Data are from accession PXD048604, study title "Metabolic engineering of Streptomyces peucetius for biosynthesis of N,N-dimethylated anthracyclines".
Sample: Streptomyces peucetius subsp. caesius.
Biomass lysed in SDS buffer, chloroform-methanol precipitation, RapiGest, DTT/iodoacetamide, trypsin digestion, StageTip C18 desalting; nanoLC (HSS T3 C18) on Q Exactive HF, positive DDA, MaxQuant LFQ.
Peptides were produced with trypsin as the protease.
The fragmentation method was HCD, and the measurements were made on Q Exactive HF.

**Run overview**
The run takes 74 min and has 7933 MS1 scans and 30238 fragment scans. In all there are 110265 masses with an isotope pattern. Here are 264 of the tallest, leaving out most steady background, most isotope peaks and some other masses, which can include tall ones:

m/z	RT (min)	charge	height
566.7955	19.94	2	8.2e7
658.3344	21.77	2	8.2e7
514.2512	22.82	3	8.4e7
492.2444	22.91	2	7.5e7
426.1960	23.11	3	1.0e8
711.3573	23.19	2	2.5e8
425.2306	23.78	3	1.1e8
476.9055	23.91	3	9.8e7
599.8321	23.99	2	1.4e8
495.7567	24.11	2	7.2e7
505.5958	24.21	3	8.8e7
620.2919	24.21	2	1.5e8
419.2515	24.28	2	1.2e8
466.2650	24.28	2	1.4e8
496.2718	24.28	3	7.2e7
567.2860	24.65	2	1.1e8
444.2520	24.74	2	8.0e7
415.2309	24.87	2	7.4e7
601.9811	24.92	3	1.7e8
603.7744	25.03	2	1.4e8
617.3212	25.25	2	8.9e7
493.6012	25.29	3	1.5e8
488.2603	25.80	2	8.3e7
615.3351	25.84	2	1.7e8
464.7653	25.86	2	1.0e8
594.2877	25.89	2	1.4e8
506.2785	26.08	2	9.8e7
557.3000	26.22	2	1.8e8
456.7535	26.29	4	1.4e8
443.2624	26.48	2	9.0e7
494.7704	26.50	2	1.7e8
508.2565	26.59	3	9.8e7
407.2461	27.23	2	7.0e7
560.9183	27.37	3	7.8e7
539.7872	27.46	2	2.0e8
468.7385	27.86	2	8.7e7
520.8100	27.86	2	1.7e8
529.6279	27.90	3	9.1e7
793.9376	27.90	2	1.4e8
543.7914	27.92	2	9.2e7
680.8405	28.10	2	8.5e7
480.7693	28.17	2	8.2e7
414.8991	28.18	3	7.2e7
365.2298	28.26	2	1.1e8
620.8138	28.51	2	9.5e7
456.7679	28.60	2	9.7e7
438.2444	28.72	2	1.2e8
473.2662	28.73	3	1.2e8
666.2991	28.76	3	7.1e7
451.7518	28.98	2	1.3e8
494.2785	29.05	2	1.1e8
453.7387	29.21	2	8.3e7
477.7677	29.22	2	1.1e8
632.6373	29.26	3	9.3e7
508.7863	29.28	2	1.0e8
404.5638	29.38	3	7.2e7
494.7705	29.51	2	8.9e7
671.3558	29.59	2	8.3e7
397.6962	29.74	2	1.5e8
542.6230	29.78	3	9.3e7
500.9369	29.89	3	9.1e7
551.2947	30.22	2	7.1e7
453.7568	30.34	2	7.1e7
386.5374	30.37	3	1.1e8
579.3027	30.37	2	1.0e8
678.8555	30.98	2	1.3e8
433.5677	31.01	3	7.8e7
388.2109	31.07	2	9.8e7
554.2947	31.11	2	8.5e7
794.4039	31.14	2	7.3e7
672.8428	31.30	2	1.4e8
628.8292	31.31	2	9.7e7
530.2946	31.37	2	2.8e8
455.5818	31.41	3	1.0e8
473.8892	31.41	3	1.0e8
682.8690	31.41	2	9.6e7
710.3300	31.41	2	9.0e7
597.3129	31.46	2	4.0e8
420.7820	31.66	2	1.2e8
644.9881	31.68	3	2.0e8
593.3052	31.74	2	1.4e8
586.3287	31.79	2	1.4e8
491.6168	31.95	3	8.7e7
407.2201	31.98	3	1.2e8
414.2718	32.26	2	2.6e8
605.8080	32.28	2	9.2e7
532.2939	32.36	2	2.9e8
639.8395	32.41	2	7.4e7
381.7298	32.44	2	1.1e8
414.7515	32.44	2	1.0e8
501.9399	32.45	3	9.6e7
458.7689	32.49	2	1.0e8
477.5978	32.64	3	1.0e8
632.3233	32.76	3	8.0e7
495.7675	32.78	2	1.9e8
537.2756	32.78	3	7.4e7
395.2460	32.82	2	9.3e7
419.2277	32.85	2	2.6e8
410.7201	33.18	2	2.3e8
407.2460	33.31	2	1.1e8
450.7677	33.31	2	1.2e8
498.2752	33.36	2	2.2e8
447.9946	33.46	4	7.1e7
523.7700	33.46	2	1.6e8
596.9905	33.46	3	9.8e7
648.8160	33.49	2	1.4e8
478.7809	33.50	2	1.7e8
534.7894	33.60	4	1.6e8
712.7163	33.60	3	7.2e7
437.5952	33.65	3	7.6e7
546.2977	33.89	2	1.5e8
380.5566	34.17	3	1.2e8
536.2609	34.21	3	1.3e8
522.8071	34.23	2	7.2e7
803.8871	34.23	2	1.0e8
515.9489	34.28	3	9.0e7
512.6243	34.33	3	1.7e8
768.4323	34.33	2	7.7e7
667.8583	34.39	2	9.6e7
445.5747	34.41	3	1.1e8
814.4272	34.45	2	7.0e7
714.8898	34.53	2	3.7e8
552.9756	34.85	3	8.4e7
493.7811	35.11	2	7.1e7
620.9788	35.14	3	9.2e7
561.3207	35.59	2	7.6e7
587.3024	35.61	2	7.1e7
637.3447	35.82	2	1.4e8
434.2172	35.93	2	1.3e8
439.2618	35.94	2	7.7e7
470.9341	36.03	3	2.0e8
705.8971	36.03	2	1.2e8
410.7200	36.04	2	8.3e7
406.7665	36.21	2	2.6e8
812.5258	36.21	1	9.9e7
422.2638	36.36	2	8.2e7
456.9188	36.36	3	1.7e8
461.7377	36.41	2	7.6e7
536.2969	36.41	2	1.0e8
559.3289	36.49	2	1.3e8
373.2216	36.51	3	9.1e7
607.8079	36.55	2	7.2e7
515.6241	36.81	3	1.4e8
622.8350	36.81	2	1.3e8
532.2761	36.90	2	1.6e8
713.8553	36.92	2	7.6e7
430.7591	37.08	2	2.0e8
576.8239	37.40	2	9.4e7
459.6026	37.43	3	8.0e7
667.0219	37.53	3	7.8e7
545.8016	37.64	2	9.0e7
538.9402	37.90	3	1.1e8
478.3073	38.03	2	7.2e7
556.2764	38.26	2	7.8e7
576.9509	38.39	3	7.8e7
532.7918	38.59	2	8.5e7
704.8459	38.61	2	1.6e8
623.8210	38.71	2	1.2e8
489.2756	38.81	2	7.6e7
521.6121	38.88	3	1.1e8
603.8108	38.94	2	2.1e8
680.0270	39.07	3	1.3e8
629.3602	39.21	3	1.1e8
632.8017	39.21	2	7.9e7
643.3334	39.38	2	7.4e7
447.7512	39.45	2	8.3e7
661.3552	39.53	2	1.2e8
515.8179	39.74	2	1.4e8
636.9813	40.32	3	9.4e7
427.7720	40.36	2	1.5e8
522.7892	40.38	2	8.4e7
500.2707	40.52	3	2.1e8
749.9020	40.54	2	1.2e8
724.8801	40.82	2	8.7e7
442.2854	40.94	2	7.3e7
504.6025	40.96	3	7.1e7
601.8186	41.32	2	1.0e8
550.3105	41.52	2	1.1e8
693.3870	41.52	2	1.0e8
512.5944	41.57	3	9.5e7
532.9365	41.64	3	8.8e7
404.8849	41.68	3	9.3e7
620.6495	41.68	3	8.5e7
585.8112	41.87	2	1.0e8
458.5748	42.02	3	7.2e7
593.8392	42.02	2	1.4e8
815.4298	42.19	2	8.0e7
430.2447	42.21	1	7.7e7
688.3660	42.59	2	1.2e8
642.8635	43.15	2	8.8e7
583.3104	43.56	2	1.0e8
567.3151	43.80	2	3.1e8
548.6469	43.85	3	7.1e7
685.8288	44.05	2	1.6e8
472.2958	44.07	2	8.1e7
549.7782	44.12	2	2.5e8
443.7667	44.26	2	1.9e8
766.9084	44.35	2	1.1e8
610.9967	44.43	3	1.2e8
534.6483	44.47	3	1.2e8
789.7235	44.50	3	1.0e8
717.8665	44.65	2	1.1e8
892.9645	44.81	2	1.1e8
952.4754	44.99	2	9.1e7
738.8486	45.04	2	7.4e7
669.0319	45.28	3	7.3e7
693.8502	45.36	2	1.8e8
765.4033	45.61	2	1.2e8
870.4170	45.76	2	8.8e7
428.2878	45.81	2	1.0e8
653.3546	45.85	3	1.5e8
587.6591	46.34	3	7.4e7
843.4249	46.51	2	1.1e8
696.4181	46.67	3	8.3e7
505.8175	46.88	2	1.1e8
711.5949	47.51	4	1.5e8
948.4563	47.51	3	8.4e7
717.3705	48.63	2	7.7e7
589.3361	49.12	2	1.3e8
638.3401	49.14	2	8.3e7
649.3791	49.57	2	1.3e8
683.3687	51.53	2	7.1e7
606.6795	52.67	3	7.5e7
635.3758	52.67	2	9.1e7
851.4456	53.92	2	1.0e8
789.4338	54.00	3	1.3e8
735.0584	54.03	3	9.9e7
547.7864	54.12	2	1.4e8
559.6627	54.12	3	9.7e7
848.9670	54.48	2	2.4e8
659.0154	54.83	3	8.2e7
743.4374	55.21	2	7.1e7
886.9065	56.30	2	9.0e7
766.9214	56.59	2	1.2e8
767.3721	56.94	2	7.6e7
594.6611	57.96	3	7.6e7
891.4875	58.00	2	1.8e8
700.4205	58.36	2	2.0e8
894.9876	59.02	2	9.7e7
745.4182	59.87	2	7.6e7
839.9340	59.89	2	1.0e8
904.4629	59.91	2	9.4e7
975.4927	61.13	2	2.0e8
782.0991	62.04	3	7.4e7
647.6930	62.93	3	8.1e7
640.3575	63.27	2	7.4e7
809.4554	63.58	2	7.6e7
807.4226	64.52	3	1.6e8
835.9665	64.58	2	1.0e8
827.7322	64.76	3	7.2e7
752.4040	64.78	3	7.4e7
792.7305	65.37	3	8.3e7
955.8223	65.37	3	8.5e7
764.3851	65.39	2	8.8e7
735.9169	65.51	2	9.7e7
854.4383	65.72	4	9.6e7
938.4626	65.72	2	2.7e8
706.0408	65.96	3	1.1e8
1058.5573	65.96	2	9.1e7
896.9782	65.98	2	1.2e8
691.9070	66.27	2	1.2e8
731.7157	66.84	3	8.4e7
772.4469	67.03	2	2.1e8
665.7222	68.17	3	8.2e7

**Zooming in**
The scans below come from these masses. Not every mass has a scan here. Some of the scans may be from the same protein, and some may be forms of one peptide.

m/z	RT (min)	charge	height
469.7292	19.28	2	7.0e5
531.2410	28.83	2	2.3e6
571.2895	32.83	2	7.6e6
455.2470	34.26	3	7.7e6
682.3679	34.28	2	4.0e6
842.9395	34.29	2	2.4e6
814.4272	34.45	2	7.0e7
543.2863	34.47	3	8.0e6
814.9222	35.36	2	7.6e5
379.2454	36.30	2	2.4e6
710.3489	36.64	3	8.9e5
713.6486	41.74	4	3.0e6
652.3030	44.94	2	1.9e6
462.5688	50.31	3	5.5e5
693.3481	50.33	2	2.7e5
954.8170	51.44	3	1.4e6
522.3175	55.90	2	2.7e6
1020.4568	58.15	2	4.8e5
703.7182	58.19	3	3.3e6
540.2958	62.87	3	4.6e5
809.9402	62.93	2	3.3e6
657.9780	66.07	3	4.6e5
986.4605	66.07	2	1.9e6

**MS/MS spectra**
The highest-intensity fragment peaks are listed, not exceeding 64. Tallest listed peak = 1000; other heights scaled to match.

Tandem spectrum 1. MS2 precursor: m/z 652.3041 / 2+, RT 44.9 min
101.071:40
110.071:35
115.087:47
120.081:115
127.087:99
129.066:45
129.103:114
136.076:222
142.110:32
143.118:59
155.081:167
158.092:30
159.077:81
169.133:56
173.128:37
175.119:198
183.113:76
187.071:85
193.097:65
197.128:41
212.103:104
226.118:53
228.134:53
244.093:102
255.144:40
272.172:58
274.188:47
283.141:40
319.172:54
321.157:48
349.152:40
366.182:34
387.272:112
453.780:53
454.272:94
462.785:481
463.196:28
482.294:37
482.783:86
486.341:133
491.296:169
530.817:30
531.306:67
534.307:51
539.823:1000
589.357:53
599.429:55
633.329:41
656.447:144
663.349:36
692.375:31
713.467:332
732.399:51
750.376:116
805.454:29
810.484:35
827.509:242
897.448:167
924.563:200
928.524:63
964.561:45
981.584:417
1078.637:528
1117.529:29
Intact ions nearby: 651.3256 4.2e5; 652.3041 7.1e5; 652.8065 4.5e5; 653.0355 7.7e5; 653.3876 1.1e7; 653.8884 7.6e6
Proposed peptides:
1) DAGYFSEVYPR: secure, 99%
Explained peaks: 120.081: Imm-F, 136.076: Imm-Y, 158.092: y1-NH3, 159.077: a2, 175.119: y1, 187.071: b2, 244.093: b3, 255.144: y2-NH3, 272.172: y2, 534.307: y4, 663.349: y5, 750.376: y6, 897.448: y7, 1117.529: y9

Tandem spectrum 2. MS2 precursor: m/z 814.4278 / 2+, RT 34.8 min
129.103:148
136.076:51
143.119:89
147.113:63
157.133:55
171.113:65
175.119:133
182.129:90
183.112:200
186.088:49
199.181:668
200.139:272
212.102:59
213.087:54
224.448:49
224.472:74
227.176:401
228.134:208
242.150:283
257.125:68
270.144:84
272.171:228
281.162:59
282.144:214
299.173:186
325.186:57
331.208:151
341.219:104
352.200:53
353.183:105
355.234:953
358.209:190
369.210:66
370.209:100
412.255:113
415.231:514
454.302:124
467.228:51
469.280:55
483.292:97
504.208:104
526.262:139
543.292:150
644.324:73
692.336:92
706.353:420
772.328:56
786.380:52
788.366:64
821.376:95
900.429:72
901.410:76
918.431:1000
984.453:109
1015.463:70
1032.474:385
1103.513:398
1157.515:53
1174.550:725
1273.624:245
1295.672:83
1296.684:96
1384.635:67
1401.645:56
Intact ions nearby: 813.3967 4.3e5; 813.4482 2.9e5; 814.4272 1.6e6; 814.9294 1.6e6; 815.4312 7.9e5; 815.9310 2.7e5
Proposed peptides:
1) LIQVAANPDYQGPNK: secure, 99%
Explained peaks: 129.103: y1-H2O, 136.076: Imm-Y, 143.119: internal-VA-CO, 147.113: y1, 171.113: internal-VA, 186.088: internal-AN, 199.181: a2, 200.139: internal-QV-CO, 212.102: internal-NP, 213.087: internal-PD, 227.176: b2, 228.134: internal-QV, 242.150: internal-IQ, 257.125: internal-AAN, 299.173: internal-QVA, 341.219: internal-IQV, 355.234: b3, 358.209: y3, 370.209: internal-QVAA, 412.255: internal-IQVA, 415.231: y4, 454.302: b4, 504.208: internal-PDYQ, 526.262: y5-NH3, 543.292: y5, 692.336: y13-H2O(2+), 706.353: y6, 821.376: y7, 900.429: y8-H2O, 901.410: y8-NH3, 918.431: y8, 1032.474: y9, 1103.513: y10, 1157.515: y11-NH3, 1174.550: y11, 1273.624: y12

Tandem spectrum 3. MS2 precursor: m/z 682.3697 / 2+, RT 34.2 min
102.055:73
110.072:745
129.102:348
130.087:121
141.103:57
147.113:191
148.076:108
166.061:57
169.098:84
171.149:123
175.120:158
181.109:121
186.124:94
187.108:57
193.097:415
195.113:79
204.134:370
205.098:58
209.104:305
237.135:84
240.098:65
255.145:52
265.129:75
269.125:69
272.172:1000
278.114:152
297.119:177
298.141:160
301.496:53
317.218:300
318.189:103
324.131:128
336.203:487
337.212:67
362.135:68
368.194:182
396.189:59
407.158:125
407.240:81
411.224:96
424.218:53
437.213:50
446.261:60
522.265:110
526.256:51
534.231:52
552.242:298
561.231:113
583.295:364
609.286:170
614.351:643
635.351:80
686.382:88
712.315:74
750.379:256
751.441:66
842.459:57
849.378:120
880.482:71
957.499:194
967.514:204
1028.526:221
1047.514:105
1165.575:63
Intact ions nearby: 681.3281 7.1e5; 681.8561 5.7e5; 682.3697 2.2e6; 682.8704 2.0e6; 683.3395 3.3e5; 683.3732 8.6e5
Proposed peptides:
1) VVHADIDPAEIGK: secure, 99%
Explained peaks: 102.055: Imm-E, 110.072: Imm-H, 129.102: y1-H2O, 130.087: y1-NH3, 141.103: internal-PA-CO, 147.113: y1, 169.098: internal-PA, 171.149: a2, 181.109: internal-HA-CO, 186.124: y2-H2O, 187.108: y2-NH3, 204.134: y2, 209.104: internal-HA, 237.135: internal-VH, 298.141: internal-PAE, 317.218: y3, 318.189: b3-H2O, 324.131: internal-HAD, 336.203: b3, 407.240: b4, 411.224: internal-PAEI, 424.218: b8(2+), 437.213: internal-HADI, 446.261: y4, 522.265: b5, 583.295: y11(2+), 614.351: y6, 635.351: b6, 750.379: b7, 842.459: y8, 1028.526: y10, 1047.514: b10, 1165.575: y11

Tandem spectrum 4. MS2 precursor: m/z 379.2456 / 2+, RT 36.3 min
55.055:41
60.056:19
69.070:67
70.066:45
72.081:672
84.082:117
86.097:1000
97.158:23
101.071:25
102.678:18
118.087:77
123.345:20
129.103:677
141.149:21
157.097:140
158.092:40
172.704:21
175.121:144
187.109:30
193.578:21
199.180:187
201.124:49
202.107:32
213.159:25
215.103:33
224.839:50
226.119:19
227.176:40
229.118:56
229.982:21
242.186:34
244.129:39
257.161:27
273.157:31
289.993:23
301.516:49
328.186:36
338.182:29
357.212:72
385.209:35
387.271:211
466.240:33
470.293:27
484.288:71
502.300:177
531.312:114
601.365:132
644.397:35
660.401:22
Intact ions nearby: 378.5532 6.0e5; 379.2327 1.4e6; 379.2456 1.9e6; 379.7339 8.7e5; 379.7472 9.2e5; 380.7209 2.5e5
Proposed peptides: unassigned

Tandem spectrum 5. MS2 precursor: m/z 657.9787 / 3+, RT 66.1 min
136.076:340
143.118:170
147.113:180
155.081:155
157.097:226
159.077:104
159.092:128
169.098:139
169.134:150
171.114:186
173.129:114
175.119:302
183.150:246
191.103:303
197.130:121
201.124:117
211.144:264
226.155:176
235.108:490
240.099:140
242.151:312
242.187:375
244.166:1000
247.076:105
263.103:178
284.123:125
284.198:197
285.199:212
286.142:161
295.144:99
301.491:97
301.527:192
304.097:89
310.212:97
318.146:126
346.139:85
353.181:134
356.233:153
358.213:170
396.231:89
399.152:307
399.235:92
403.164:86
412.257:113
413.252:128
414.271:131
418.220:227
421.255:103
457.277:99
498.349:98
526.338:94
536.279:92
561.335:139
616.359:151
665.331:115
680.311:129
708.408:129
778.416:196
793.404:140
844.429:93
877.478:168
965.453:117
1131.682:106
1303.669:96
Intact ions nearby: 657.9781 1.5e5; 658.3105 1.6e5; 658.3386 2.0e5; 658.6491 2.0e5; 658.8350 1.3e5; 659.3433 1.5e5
Proposed peptides:
1) GVMDGVQDFDAEFFGIPK: probable, 90%
Explained peaks: 147.113: y1, 157.097: b2, 226.155: y2-H2O, 244.166: y2, 403.164: b4, 414.271: y4, 561.335: y5, 708.408: y6

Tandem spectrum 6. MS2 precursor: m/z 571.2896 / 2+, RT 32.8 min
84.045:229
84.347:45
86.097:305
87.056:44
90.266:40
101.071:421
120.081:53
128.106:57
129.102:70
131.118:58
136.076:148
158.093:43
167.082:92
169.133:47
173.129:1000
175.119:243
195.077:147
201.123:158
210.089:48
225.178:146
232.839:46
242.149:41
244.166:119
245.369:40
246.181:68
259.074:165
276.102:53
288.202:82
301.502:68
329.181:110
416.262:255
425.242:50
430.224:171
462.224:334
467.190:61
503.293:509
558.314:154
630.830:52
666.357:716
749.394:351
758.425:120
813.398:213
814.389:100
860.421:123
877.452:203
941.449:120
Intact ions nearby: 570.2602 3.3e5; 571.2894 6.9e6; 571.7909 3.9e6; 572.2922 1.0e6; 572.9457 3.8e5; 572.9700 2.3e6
Proposed peptides:
1) SLQM[Oxidation]YSGALR: secure, 99%
Explained peaks: 84.045: Imm-Q-NH3, 86.097: Imm-L/I, 101.071: Imm-Q, 136.076: Imm-Y, 158.093: y1-NH3, 173.129: a2, 175.119: y1, 201.123: b2, 242.149: internal-LQ, 276.102: internal-QM[Oxidation], 288.202: y2, 329.181: b3, 416.262: y4, 462.224: y8-H2O(2+), 503.293: y5, 666.357: y6, 749.394: y7-CH4SO, 813.398: y7, 877.452: y8-CH4SO, 941.449: y8

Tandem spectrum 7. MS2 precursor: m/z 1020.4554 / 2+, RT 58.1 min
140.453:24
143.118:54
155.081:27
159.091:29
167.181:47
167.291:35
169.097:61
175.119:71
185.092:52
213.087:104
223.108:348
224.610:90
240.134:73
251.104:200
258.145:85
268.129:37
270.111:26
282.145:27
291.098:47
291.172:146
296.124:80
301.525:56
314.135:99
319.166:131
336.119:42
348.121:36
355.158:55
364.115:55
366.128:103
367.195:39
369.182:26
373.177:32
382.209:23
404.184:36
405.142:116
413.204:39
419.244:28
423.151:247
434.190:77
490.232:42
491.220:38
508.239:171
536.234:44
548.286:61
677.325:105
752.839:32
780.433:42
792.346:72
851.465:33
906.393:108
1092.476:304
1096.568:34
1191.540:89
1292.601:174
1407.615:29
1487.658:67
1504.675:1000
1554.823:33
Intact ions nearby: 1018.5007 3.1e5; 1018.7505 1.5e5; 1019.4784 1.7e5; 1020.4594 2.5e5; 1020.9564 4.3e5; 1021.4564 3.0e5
Proposed peptides:
1) SYDGIPDTVWNDEELMR: secure, 99%
Explained peaks: 159.091: Imm-W, 175.119: y1, 185.092: internal-PD-CO, 213.087: internal-PD, 223.108: a2, 251.104: b2, 296.124: internal-PDT-H2O, 314.135: internal-PDT, 336.119: internal-YDG, 348.121: b3-H2O, 366.128: b3, 405.142: b4-H2O, 413.204: internal-PDTV, 419.244: y3, 423.151: b4, 508.239: a5, 536.234: b5, 548.286: y4, 677.325: y5, 752.839: y12(2+), 792.346: y6, 906.393: y7, 1092.476: y8, 1191.540: y9, 1292.601: y10, 1407.615: y11, 1487.658: y12-NH3, 1504.675: y12

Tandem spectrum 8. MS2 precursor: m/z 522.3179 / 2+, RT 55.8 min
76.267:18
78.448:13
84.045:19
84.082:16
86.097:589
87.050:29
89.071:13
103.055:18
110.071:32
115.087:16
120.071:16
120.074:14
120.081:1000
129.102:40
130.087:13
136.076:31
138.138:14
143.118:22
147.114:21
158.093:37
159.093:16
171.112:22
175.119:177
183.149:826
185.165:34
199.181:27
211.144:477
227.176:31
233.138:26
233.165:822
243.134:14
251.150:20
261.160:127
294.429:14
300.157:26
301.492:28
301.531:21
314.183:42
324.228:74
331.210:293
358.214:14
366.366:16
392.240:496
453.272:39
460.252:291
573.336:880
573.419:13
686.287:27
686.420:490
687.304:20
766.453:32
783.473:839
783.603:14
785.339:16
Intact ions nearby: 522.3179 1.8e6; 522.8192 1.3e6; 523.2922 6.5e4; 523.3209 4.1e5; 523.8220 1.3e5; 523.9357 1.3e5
Proposed peptides:
1) FLPLIEGVR: secure, 99%
Explained peaks: 84.045: Imm-E-H2O, 86.097: Imm-L/I, 120.081: Imm-F, 158.093: y1-NH3, 175.119: y1, 183.149: internal-LP-CO, 199.181: internal-LI-CO, 211.144: internal-LP, 227.176: internal-LI, 233.165: a2, 243.134: internal-IE, 261.160: b2, 300.157: internal-IEG, 314.183: y3-NH3, 324.228: internal-LPL, 331.210: y3, 358.214: b3, 392.240: y7(2+), 453.272: internal-PLIE, 460.252: y4, 573.336: y5, 686.420: y6, 766.453: y7-NH3, 783.473: y7

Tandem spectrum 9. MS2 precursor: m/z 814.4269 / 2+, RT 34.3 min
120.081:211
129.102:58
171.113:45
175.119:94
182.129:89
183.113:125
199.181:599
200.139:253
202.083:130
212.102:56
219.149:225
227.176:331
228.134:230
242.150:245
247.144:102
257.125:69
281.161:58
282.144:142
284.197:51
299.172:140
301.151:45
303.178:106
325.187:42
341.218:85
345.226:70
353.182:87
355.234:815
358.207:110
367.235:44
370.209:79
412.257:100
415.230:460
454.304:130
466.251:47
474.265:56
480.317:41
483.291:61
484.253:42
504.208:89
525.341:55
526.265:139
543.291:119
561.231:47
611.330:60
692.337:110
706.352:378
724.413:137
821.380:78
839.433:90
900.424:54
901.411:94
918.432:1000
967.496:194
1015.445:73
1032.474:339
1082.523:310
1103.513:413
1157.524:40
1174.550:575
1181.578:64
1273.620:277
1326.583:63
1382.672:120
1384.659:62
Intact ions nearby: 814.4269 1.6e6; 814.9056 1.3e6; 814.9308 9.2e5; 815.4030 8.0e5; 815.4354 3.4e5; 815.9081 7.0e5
The same precursor as scan 2. Shared peaks include scan 2's y5, y6, y7, y8, y9, y10, y11 and y12.
Proposed peptides:
1) LIQVAANPDYQGPNK: secure, 99%
Explained peaks: 129.102: y1-H2O, 171.113: internal-VA, 199.181: a2, 200.139: internal-QV-CO, 212.102: internal-NP, 227.176: b2, 228.134: internal-QV, 242.150: internal-IQ, 257.125: internal-AAN, 299.172: internal-QVA, 341.218: internal-IQV, 355.234: b3, 358.207: y3, 370.209: internal-QVAA, 412.257: internal-IQVA, 415.230: y4, 454.304: b4, 504.208: internal-PDYQ, 525.341: b5, 526.265: y5-NH3, 543.291: y5, 561.231: internal-PDYQG, 692.337: y13-H2O(2+), 706.352: y6, 821.380: y7, 900.424: y8-H2O, 901.411: y8-NH3, 918.432: y8, 1015.445: y9-NH3, 1032.474: y9, 1103.513: y10, 1157.524: y11-NH3, 1174.550: y11, 1273.620: y12, 1384.659: y13-NH3
Probable second peptide in the scan: FVSNVDGADLHEAVR, 2+, precursor 814.91. Ions: 175.119: y1, 247.144: b2, 345.226: y3, 474.265: y4, 611.330: y5, 724.413: y6, 839.433: y7, 967.496: y9, 1082.523: y10, 1382.672: y13

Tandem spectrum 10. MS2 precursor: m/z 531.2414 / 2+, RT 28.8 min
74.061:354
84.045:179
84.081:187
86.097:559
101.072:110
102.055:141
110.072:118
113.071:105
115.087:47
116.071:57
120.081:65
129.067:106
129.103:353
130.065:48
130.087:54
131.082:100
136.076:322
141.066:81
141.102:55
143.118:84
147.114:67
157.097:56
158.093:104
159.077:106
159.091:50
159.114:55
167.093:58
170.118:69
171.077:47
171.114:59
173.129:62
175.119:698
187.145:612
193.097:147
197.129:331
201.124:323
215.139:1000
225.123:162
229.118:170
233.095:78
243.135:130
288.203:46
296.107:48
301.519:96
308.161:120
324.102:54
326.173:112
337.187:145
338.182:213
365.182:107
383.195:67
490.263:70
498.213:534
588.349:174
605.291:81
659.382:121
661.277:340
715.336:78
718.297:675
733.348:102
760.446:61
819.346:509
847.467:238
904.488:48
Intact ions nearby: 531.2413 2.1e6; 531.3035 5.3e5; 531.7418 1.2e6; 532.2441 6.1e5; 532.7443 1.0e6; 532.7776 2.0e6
Proposed peptides:
1) ELTGYC[Carbamidomethyl]YR: secure, 99%
Explained peaks: 74.061: Imm-T, 84.045: Imm-E-H2O, 86.097: Imm-L/I, 102.055: a1, 131.082: internal-TG-CO, 136.076: Imm-Y, 141.066: internal-TG-H2O, 158.093: y1-NH3, 159.077: internal-TG, 175.119: y1, 215.139: a2, 225.123: b2-H2O, 243.135: b2, 296.107: internal-YC[Carbamidomethyl]-CO, 324.102: internal-YC[Carbamidomethyl], 326.173: b3-H2O, 338.182: y2, 383.195: b4-H2O, 498.213: y3, 661.277: y4, 718.297: y5, 819.346: y6

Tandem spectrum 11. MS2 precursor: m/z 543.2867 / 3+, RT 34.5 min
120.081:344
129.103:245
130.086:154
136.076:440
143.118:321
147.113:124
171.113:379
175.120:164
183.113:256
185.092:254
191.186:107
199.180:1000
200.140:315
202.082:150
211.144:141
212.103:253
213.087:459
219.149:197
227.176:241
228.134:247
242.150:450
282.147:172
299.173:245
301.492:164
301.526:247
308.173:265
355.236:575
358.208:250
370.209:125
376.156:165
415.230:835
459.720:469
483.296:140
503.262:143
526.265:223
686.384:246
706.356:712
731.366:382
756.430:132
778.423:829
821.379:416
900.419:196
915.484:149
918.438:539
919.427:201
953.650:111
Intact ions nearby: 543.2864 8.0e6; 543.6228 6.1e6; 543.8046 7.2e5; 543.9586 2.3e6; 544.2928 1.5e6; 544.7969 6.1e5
The same neutral mass as scan 9, in a different charge state and at about the same time. Shared peaks include that scan's b2, b3, y3, y4, y6, y7 and y8.
Proposed peptides:
1) LIQVAANPDYQGPNK: secure, 99%
Explained peaks: 129.103: y1-H2O, 130.086: y1-NH3, 136.076: Imm-Y, 143.118: internal-VA-CO, 147.113: y1, 171.113: internal-VA, 185.092: internal-PD-CO, 199.180: a2, 200.140: internal-QV-CO, 212.103: internal-NP, 213.087: internal-PD, 227.176: b2, 228.134: internal-QV, 242.150: internal-IQ, 299.173: internal-QVA, 355.236: b3, 358.208: y3, 370.209: internal-QVAA, 415.230: y4, 459.720: y8(2+), 526.265: y5-NH3, 706.356: y6, 821.379: y7, 900.419: y8-H2O, 918.438: y8

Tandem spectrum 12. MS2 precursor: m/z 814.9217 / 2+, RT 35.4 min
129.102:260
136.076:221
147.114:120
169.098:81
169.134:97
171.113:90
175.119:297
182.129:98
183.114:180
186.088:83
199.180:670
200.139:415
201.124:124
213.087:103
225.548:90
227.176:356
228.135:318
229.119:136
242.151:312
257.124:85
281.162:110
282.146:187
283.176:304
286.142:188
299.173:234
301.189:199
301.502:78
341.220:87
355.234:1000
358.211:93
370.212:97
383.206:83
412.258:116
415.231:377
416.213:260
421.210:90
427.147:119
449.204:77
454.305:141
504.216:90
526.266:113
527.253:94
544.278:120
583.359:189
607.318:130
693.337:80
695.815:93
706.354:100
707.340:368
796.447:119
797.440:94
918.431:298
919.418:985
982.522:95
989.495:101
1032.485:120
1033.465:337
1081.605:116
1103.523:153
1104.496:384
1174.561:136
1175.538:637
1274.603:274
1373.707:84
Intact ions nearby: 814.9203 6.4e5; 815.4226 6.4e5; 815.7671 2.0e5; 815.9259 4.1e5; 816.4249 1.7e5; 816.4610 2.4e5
Compared with scan 2, this peptide measures about 0.99 Da heavier. Recurring here: that scan's b2, b3, b4, y1, y3 and y4. Moved by the same mass: that scan's y5 to 544.278, y6 to 707.340, y8 to 919.418, y9 to 1033.465, y10 to 1104.496.
Proposed peptides:
1) LIQVAANPDYQ[Deamidated]GPNK: favoured, 70%
2) LIQVAANPDYQGPN[Deamidated]K: outside chance, 25%
Explained peaks for the leading candidate: 129.102: y1-H2O, 136.076: Imm-Y, 147.114: y1, 171.113: internal-VA, 186.088: internal-AN, 199.180: a2, 200.139: internal-QV-CO, 213.087: internal-PD, 227.176: b2, 228.135: internal-QV, 242.151: internal-IQ, 257.124: internal-AAN, 299.173: internal-QVA, 341.220: internal-IQV, 355.234: b3, 358.211: y3, 370.212: internal-QVAA, 412.258: internal-IQVA, 415.231: y4, 454.305: b4, 527.253: y5-NH3, 544.278: y5, 707.340: y6, 919.418: y8, 1033.465: y9, 1104.496: y10, 1175.538: y11, 1274.603: y12

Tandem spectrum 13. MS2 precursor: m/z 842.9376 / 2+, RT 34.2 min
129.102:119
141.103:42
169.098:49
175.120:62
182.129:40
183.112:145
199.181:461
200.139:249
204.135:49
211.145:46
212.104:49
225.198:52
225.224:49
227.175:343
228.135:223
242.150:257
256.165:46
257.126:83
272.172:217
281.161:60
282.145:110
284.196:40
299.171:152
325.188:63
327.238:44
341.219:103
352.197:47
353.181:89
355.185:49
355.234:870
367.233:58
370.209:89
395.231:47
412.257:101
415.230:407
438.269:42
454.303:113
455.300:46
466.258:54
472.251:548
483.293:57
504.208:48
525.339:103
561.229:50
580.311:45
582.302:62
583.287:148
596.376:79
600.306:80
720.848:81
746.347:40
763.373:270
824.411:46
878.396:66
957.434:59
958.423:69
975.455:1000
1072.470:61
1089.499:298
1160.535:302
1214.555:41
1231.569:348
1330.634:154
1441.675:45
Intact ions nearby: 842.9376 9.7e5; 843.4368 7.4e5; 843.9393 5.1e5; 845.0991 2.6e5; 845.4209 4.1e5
Proposed peptides: unknown

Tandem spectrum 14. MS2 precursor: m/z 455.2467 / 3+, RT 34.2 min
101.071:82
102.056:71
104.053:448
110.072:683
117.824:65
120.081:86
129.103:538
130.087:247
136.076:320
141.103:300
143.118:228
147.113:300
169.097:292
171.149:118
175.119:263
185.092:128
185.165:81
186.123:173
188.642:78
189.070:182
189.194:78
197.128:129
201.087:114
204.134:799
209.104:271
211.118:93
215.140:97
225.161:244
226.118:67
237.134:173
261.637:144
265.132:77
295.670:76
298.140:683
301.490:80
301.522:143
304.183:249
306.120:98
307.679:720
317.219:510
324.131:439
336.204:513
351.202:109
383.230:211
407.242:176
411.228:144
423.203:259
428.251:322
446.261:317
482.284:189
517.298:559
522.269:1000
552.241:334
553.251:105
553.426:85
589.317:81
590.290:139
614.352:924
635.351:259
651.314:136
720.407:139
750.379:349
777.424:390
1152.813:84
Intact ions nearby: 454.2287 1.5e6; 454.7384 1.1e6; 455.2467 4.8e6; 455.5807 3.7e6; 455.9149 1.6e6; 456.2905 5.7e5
Same neutral mass as scan 3, at another charge and at about the same time. The peaks in common include scan 3's b5, b6, b7, y1, y2, y3, y4 and y6.
Proposed peptides:
1) VVHADIDPAEIGK: secure, 99%
Explained peaks: 102.056: Imm-E, 110.072: Imm-H, 129.103: y1-H2O, 130.087: y1-NH3, 141.103: internal-PA-CO, 147.113: y1, 169.097: internal-PA, 171.149: a2, 186.123: y2-H2O, 201.087: internal-AE, 204.134: y2, 209.104: internal-HA, 237.134: internal-VH, 261.637: b5(2+), 298.140: internal-PAE, 307.679: y6(2+), 317.219: y3, 324.131: internal-HAD, 336.204: b3, 407.242: b4, 428.251: y4-H2O, 446.261: y4, 517.298: y5, 522.269: b5, 614.352: y6, 635.351: b6, 750.379: b7

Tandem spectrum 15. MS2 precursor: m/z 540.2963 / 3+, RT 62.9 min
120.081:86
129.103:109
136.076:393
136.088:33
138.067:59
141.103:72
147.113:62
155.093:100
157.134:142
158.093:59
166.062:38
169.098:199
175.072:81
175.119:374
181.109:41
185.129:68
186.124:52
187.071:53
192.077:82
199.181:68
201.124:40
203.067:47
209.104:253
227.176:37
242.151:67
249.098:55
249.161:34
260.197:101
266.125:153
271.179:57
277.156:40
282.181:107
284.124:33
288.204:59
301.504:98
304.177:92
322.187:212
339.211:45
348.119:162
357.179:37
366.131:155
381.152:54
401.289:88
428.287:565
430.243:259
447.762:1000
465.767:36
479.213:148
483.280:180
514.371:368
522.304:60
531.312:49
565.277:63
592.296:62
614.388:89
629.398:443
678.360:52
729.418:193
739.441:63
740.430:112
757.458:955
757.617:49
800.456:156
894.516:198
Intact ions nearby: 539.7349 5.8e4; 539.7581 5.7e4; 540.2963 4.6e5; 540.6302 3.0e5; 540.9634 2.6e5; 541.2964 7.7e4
Proposed peptides:
1) DSYLLQVADSVPALK: secure, 99%
Explained peaks: 129.103: y1-H2O, 136.076: Imm-Y, 147.113: y1, 175.072: a2, 203.067: b2, 260.197: y2, 282.181: internal-PAL, 348.119: b3-H2O, 366.131: b3, 428.287: y4, 479.213: b4, 592.296: b5, 614.388: y6, 729.418: y7, 800.456: y8

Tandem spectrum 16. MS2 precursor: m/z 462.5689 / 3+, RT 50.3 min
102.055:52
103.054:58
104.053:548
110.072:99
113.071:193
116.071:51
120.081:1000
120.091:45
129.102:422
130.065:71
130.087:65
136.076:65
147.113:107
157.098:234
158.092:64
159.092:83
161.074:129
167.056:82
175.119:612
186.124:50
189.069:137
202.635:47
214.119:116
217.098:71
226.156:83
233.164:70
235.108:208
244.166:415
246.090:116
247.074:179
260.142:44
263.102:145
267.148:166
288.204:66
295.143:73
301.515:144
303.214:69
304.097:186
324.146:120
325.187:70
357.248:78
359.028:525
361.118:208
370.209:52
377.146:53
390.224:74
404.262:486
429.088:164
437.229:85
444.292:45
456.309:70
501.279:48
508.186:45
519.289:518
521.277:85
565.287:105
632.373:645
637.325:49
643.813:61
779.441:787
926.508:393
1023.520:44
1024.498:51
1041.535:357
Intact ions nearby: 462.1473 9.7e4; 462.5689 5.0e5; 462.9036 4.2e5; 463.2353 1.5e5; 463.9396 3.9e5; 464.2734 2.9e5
Proposed peptides:
1) VGGMDFFLDTKR: secure, 99%
Explained peaks: 104.053: Imm-M, 120.081: Imm-F, 129.102: a2, 157.098: b2, 158.092: y1-NH3, 161.074: internal-GM-CO, 175.119: y1, 186.124: a3, 189.069: internal-GM, 202.635: y3(2+), 214.119: b3, 235.108: internal-DF-CO, 246.090: internal-GGM, 247.074: internal-MD, 263.102: internal-DF, 267.148: internal-FF-CO, 295.143: internal-FF, 303.214: y2, 304.097: internal-GMD, 361.118: internal-GGMD, 390.224: y6(2+), 404.262: y3, 501.279: y4-H2O, 519.289: y4, 521.277: y8(2+), 632.373: y5, 643.813: y11(2+), 779.441: y6, 926.508: y7, 1023.520: y8-H2O, 1041.535: y8

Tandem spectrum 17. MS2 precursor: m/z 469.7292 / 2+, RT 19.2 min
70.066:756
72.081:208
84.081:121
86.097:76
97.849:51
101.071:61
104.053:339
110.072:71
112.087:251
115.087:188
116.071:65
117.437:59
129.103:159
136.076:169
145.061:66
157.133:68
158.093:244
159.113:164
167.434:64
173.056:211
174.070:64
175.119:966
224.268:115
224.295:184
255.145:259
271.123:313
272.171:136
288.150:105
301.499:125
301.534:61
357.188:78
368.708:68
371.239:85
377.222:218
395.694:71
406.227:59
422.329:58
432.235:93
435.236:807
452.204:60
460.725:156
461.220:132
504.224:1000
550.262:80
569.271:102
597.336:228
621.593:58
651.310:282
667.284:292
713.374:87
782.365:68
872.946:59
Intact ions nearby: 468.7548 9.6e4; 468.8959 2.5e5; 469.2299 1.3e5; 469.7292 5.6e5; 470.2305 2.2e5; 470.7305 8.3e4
Proposed peptides:
1) MRTDYPR: secure, 99%
Explained peaks: 70.066: Imm-P, 104.053: Imm-M, 112.087: Imm-R-NH3, 136.076: Imm-Y, 158.093: y1-NH3, 175.119: y1, 255.145: y2-NH3, 271.123: b2-NH3, 272.171: y2, 288.150: b2, 395.694: y6-NH3(2+), 435.236: y3, 460.725: precursor-H2O(2+), 461.220: precursor-NH3(2+), 504.224: b4, 550.262: y4, 651.310: y5, 667.284: b5

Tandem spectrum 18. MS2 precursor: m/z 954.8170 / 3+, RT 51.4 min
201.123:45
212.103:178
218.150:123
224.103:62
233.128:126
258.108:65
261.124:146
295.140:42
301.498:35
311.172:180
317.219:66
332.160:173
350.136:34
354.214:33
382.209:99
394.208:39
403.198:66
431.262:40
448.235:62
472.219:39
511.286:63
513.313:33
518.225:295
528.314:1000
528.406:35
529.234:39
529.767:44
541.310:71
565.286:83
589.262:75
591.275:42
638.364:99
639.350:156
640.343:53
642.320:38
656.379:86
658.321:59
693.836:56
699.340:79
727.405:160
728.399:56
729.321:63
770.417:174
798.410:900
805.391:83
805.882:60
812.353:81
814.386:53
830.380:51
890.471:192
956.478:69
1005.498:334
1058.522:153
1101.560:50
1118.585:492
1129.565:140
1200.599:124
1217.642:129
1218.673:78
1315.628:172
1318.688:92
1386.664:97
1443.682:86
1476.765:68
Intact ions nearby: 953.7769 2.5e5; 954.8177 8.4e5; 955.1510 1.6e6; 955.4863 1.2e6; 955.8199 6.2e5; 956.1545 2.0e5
Proposed peptides:
1) AADDRLGVPYAADAGTTVIDYAQPNVAK: secure, 99%
Explained peaks: 201.123: y2-NH3, 212.103: internal-PN, 218.150: y2, 233.128: internal-PY-CO, 258.108: b3, 261.124: internal-PY, 311.172: internal-PNV, 317.219: y3, 332.160: internal-PYA, 350.136: internal-DYA, 382.209: internal-PNVA, 403.198: internal-PYAA, 431.262: y4, 448.235: b9(2+), 511.286: y5-NH3, 518.225: internal-PYAAD, 528.314: y5, 529.234: b5, 529.767: b10(2+), 565.286: b11(2+), 589.262: internal-PYAADA, 639.350: y6-NH3, 642.320: b6, 656.379: y6, 658.321: b13(2+), 693.836: b14(2+), 699.340: b7, 727.405: y7, 770.417: a8, 798.410: b8, 814.386: b17-H2O(2+), 890.471: y8, 1005.498: y9, 1058.522: b10, 1101.560: y10-NH3, 1118.585: y10, 1129.565: b11, 1200.599: b12, 1217.642: y11, 1315.628: b13, 1318.688: y12, 1386.664: b14, 1443.682: b15, 1476.765: y14

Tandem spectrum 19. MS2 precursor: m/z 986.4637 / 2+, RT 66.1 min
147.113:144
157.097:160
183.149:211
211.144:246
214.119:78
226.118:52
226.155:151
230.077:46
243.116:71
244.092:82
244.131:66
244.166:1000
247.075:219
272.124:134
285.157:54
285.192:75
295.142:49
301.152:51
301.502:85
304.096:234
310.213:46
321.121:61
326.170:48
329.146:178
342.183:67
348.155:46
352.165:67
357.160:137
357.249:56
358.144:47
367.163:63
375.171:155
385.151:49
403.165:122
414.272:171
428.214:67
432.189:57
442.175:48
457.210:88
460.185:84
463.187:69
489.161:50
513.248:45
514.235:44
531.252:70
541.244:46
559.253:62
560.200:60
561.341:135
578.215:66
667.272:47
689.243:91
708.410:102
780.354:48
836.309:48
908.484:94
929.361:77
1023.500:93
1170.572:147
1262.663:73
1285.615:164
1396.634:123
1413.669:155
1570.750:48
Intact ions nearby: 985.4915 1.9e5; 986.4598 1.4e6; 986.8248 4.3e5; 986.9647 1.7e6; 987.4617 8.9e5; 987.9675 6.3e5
The same neutral mass as scan 5, at another charge and at about the same time. Shared peaks include scan 5's b2, b4, y1, y2, y4, y5 and y6.
Proposed peptides:
1) GVMDGVQDFDAEFFGIPK: secure, 99%
Explained peaks: 147.113: y1, 157.097: b2, 183.149: internal-IP-CO, 211.144: internal-IP, 226.155: y2-H2O, 244.092: internal-QD, 244.166: y2, 247.075: internal-MD, 272.124: internal-DGV, 285.157: internal-GVQ, 295.142: internal-FF, 304.096: internal-MDG, 348.155: internal-AEF, 352.165: internal-FFG, 357.249: y3, 375.171: a4, 385.151: b4-H2O, 403.165: b4, 414.272: y4, 432.189: a5, 442.175: b5-H2O, 460.185: b5, 541.244: b6-H2O, 559.253: b6, 561.341: y5, 708.410: y6, 908.484: y8, 1023.500: y9, 1170.572: y10, 1285.615: y11, 1396.634: y12-NH3, 1413.669: y12

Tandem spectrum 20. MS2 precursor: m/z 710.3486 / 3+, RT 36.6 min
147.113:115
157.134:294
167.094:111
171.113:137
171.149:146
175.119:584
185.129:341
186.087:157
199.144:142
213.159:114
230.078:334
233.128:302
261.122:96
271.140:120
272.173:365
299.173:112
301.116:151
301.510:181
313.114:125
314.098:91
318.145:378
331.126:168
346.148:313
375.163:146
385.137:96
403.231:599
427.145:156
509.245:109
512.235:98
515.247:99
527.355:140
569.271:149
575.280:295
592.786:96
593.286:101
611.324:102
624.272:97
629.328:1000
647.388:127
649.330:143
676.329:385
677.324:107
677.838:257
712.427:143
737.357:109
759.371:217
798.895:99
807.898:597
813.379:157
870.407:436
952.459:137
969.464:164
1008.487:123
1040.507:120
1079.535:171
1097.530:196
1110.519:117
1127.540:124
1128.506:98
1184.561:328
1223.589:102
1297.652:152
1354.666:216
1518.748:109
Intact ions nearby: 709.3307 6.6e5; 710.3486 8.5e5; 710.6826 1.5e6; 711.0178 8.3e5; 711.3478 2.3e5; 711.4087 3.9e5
Proposed peptides: not identified

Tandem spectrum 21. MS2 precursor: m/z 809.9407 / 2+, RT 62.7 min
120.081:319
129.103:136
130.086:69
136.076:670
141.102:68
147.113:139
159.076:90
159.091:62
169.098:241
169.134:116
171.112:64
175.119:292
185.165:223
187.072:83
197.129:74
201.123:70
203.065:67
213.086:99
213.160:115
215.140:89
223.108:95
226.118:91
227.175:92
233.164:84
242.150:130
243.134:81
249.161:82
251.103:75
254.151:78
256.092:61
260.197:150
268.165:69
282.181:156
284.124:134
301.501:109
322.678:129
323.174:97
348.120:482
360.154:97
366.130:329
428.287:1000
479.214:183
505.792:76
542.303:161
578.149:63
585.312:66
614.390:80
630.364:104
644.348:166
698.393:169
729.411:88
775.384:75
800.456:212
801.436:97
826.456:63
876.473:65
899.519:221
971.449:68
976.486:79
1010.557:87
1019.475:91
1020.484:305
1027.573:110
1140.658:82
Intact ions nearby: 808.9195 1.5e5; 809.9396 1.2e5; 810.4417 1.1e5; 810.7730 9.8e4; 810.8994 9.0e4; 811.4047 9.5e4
The same neutral mass as scan 15, in a different charge state and at about the same time. Recurring here: scan 15's b3, b4, y1, y2, y4, y6, y7 and y8.
Proposed peptides:
1) DSYLLQVADSVPALK: secure, 99%
Explained peaks: 129.103: y1-H2O, 130.086: y1-NH3, 136.076: Imm-Y, 141.102: internal-PA-CO, 147.113: y1, 159.076: internal-AD-CO, 169.098: internal-PA, 169.134: internal-VP-CO, 171.112: internal-VA, 187.072: internal-AD, 197.129: internal-VP, 203.065: b2, 223.108: internal-SY-CO, 227.175: internal-LL, 242.150: internal-LQ, 251.103: internal-SY, 260.197: y2, 268.165: internal-VPA, 282.181: internal-PAL, 348.120: b3-H2O, 366.130: b3, 428.287: y4, 479.214: b4, 614.390: y6, 729.411: y7, 800.456: y8, 801.436: precursor-NH3(2+), 899.519: y9, 1010.557: y10-NH3, 1027.573: y10, 1140.658: y11

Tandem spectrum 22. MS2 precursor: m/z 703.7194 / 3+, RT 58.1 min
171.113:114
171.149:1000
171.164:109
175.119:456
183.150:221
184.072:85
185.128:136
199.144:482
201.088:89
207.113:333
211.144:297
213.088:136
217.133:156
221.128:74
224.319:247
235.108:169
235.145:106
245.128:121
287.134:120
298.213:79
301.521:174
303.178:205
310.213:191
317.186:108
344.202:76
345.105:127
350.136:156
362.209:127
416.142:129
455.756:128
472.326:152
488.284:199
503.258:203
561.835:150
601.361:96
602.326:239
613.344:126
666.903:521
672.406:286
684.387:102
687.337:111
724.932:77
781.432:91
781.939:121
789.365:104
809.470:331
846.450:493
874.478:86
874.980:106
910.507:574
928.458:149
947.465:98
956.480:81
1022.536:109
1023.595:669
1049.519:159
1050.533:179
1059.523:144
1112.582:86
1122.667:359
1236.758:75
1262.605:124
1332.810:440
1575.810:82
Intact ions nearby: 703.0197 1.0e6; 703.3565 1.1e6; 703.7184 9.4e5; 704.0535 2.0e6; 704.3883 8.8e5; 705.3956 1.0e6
Proposed peptides:
1) VVYADNDPIVLTHAEALLR: secure, 99%
Explained peaks: 171.149: a2, 175.119: y1, 183.150: internal-PI-CO, 185.128: internal-AL, 199.144: b2, 201.088: internal-AE, 207.113: internal-YA-CO, 211.144: internal-PI, 213.088: internal-DP, 235.108: internal-YA, 298.213: internal-ALL, 310.213: internal-PIV, 344.202: b3-H2O, 345.105: internal-DND, 350.136: internal-YAD, 362.209: b3, 416.142: internal-ADND, 455.756: y8(2+), 472.326: y4, 561.835: y10(2+), 601.361: y5, 666.903: y12(2+), 672.406: y6, 781.432: y14(2+), 781.939: y14(2+) iso1, 809.470: y7, 874.478: y16(2+), 874.980: y16(2+) iso1, 910.507: y8, 1023.595: y9, 1122.667: y10, 1332.810: y12
Probable second peptide in the scan: SDLTTDRFLPDPFVAEAGR, 3+, precursor 703.02. Ions: 303.178: y3, 503.258: y5, 602.326: y6, 846.450: y8

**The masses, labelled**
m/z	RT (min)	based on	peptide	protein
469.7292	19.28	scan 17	MRTDYPR	-
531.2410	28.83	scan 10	ELTGYC[Carbamidomethyl]YR	Sigma-70 family RNA polymerase sigma factor (A0ABY6IAJ2)
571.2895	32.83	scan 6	SLQM[Oxidation]YSGALR	-
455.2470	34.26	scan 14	VVHADIDPAEIGK	-
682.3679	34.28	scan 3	VVHADIDPAEIGK	-
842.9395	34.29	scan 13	unassigned	-
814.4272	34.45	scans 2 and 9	LIQVAANPDYQGPNK	-
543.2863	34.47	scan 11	LIQVAANPDYQGPNK	-
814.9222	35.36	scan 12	LIQVAANPDYQ[Deamidated]GPNK (site uncertain)	-
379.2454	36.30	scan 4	unassigned	-
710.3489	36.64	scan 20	unassigned	-
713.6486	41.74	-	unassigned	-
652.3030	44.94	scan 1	DAGYFSEVYPR	-
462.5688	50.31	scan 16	VGGMDFFLDTKR	Sigma-70 family RNA polymerase sigma factor (A0ABY6IAJ2)
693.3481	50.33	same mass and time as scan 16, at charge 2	VGGMDFFLDTKR	Sigma-70 family RNA polymerase sigma factor (A0ABY6IAJ2)
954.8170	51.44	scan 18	AADDRLGVPYAADAGTTVIDYAQPNVAK	-
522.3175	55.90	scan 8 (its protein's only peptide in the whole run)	FLPLIEGVR	ROK family protein (A0ABY6IE00) (rests on one peptide)
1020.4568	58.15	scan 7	SYDGIPDTVWNDEELMR	-
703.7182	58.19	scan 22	VVYADNDPIVLTHAEALLR	-
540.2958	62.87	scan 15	DSYLLQVADSVPALK	-
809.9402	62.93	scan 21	DSYLLQVADSVPALK	-
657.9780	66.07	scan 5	GVMDGVQDFDAEFFGIPK	-
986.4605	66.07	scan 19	GVMDGVQDFDAEFFGIPK	-

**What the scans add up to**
- Scans 10 and 16: 2 peptides of Sigma-70 family RNA polymerase sigma factor (OGH68_22905, A0ABY6IAJ2). These scans cover residues 20-27 and 302-313 of its 334 residues.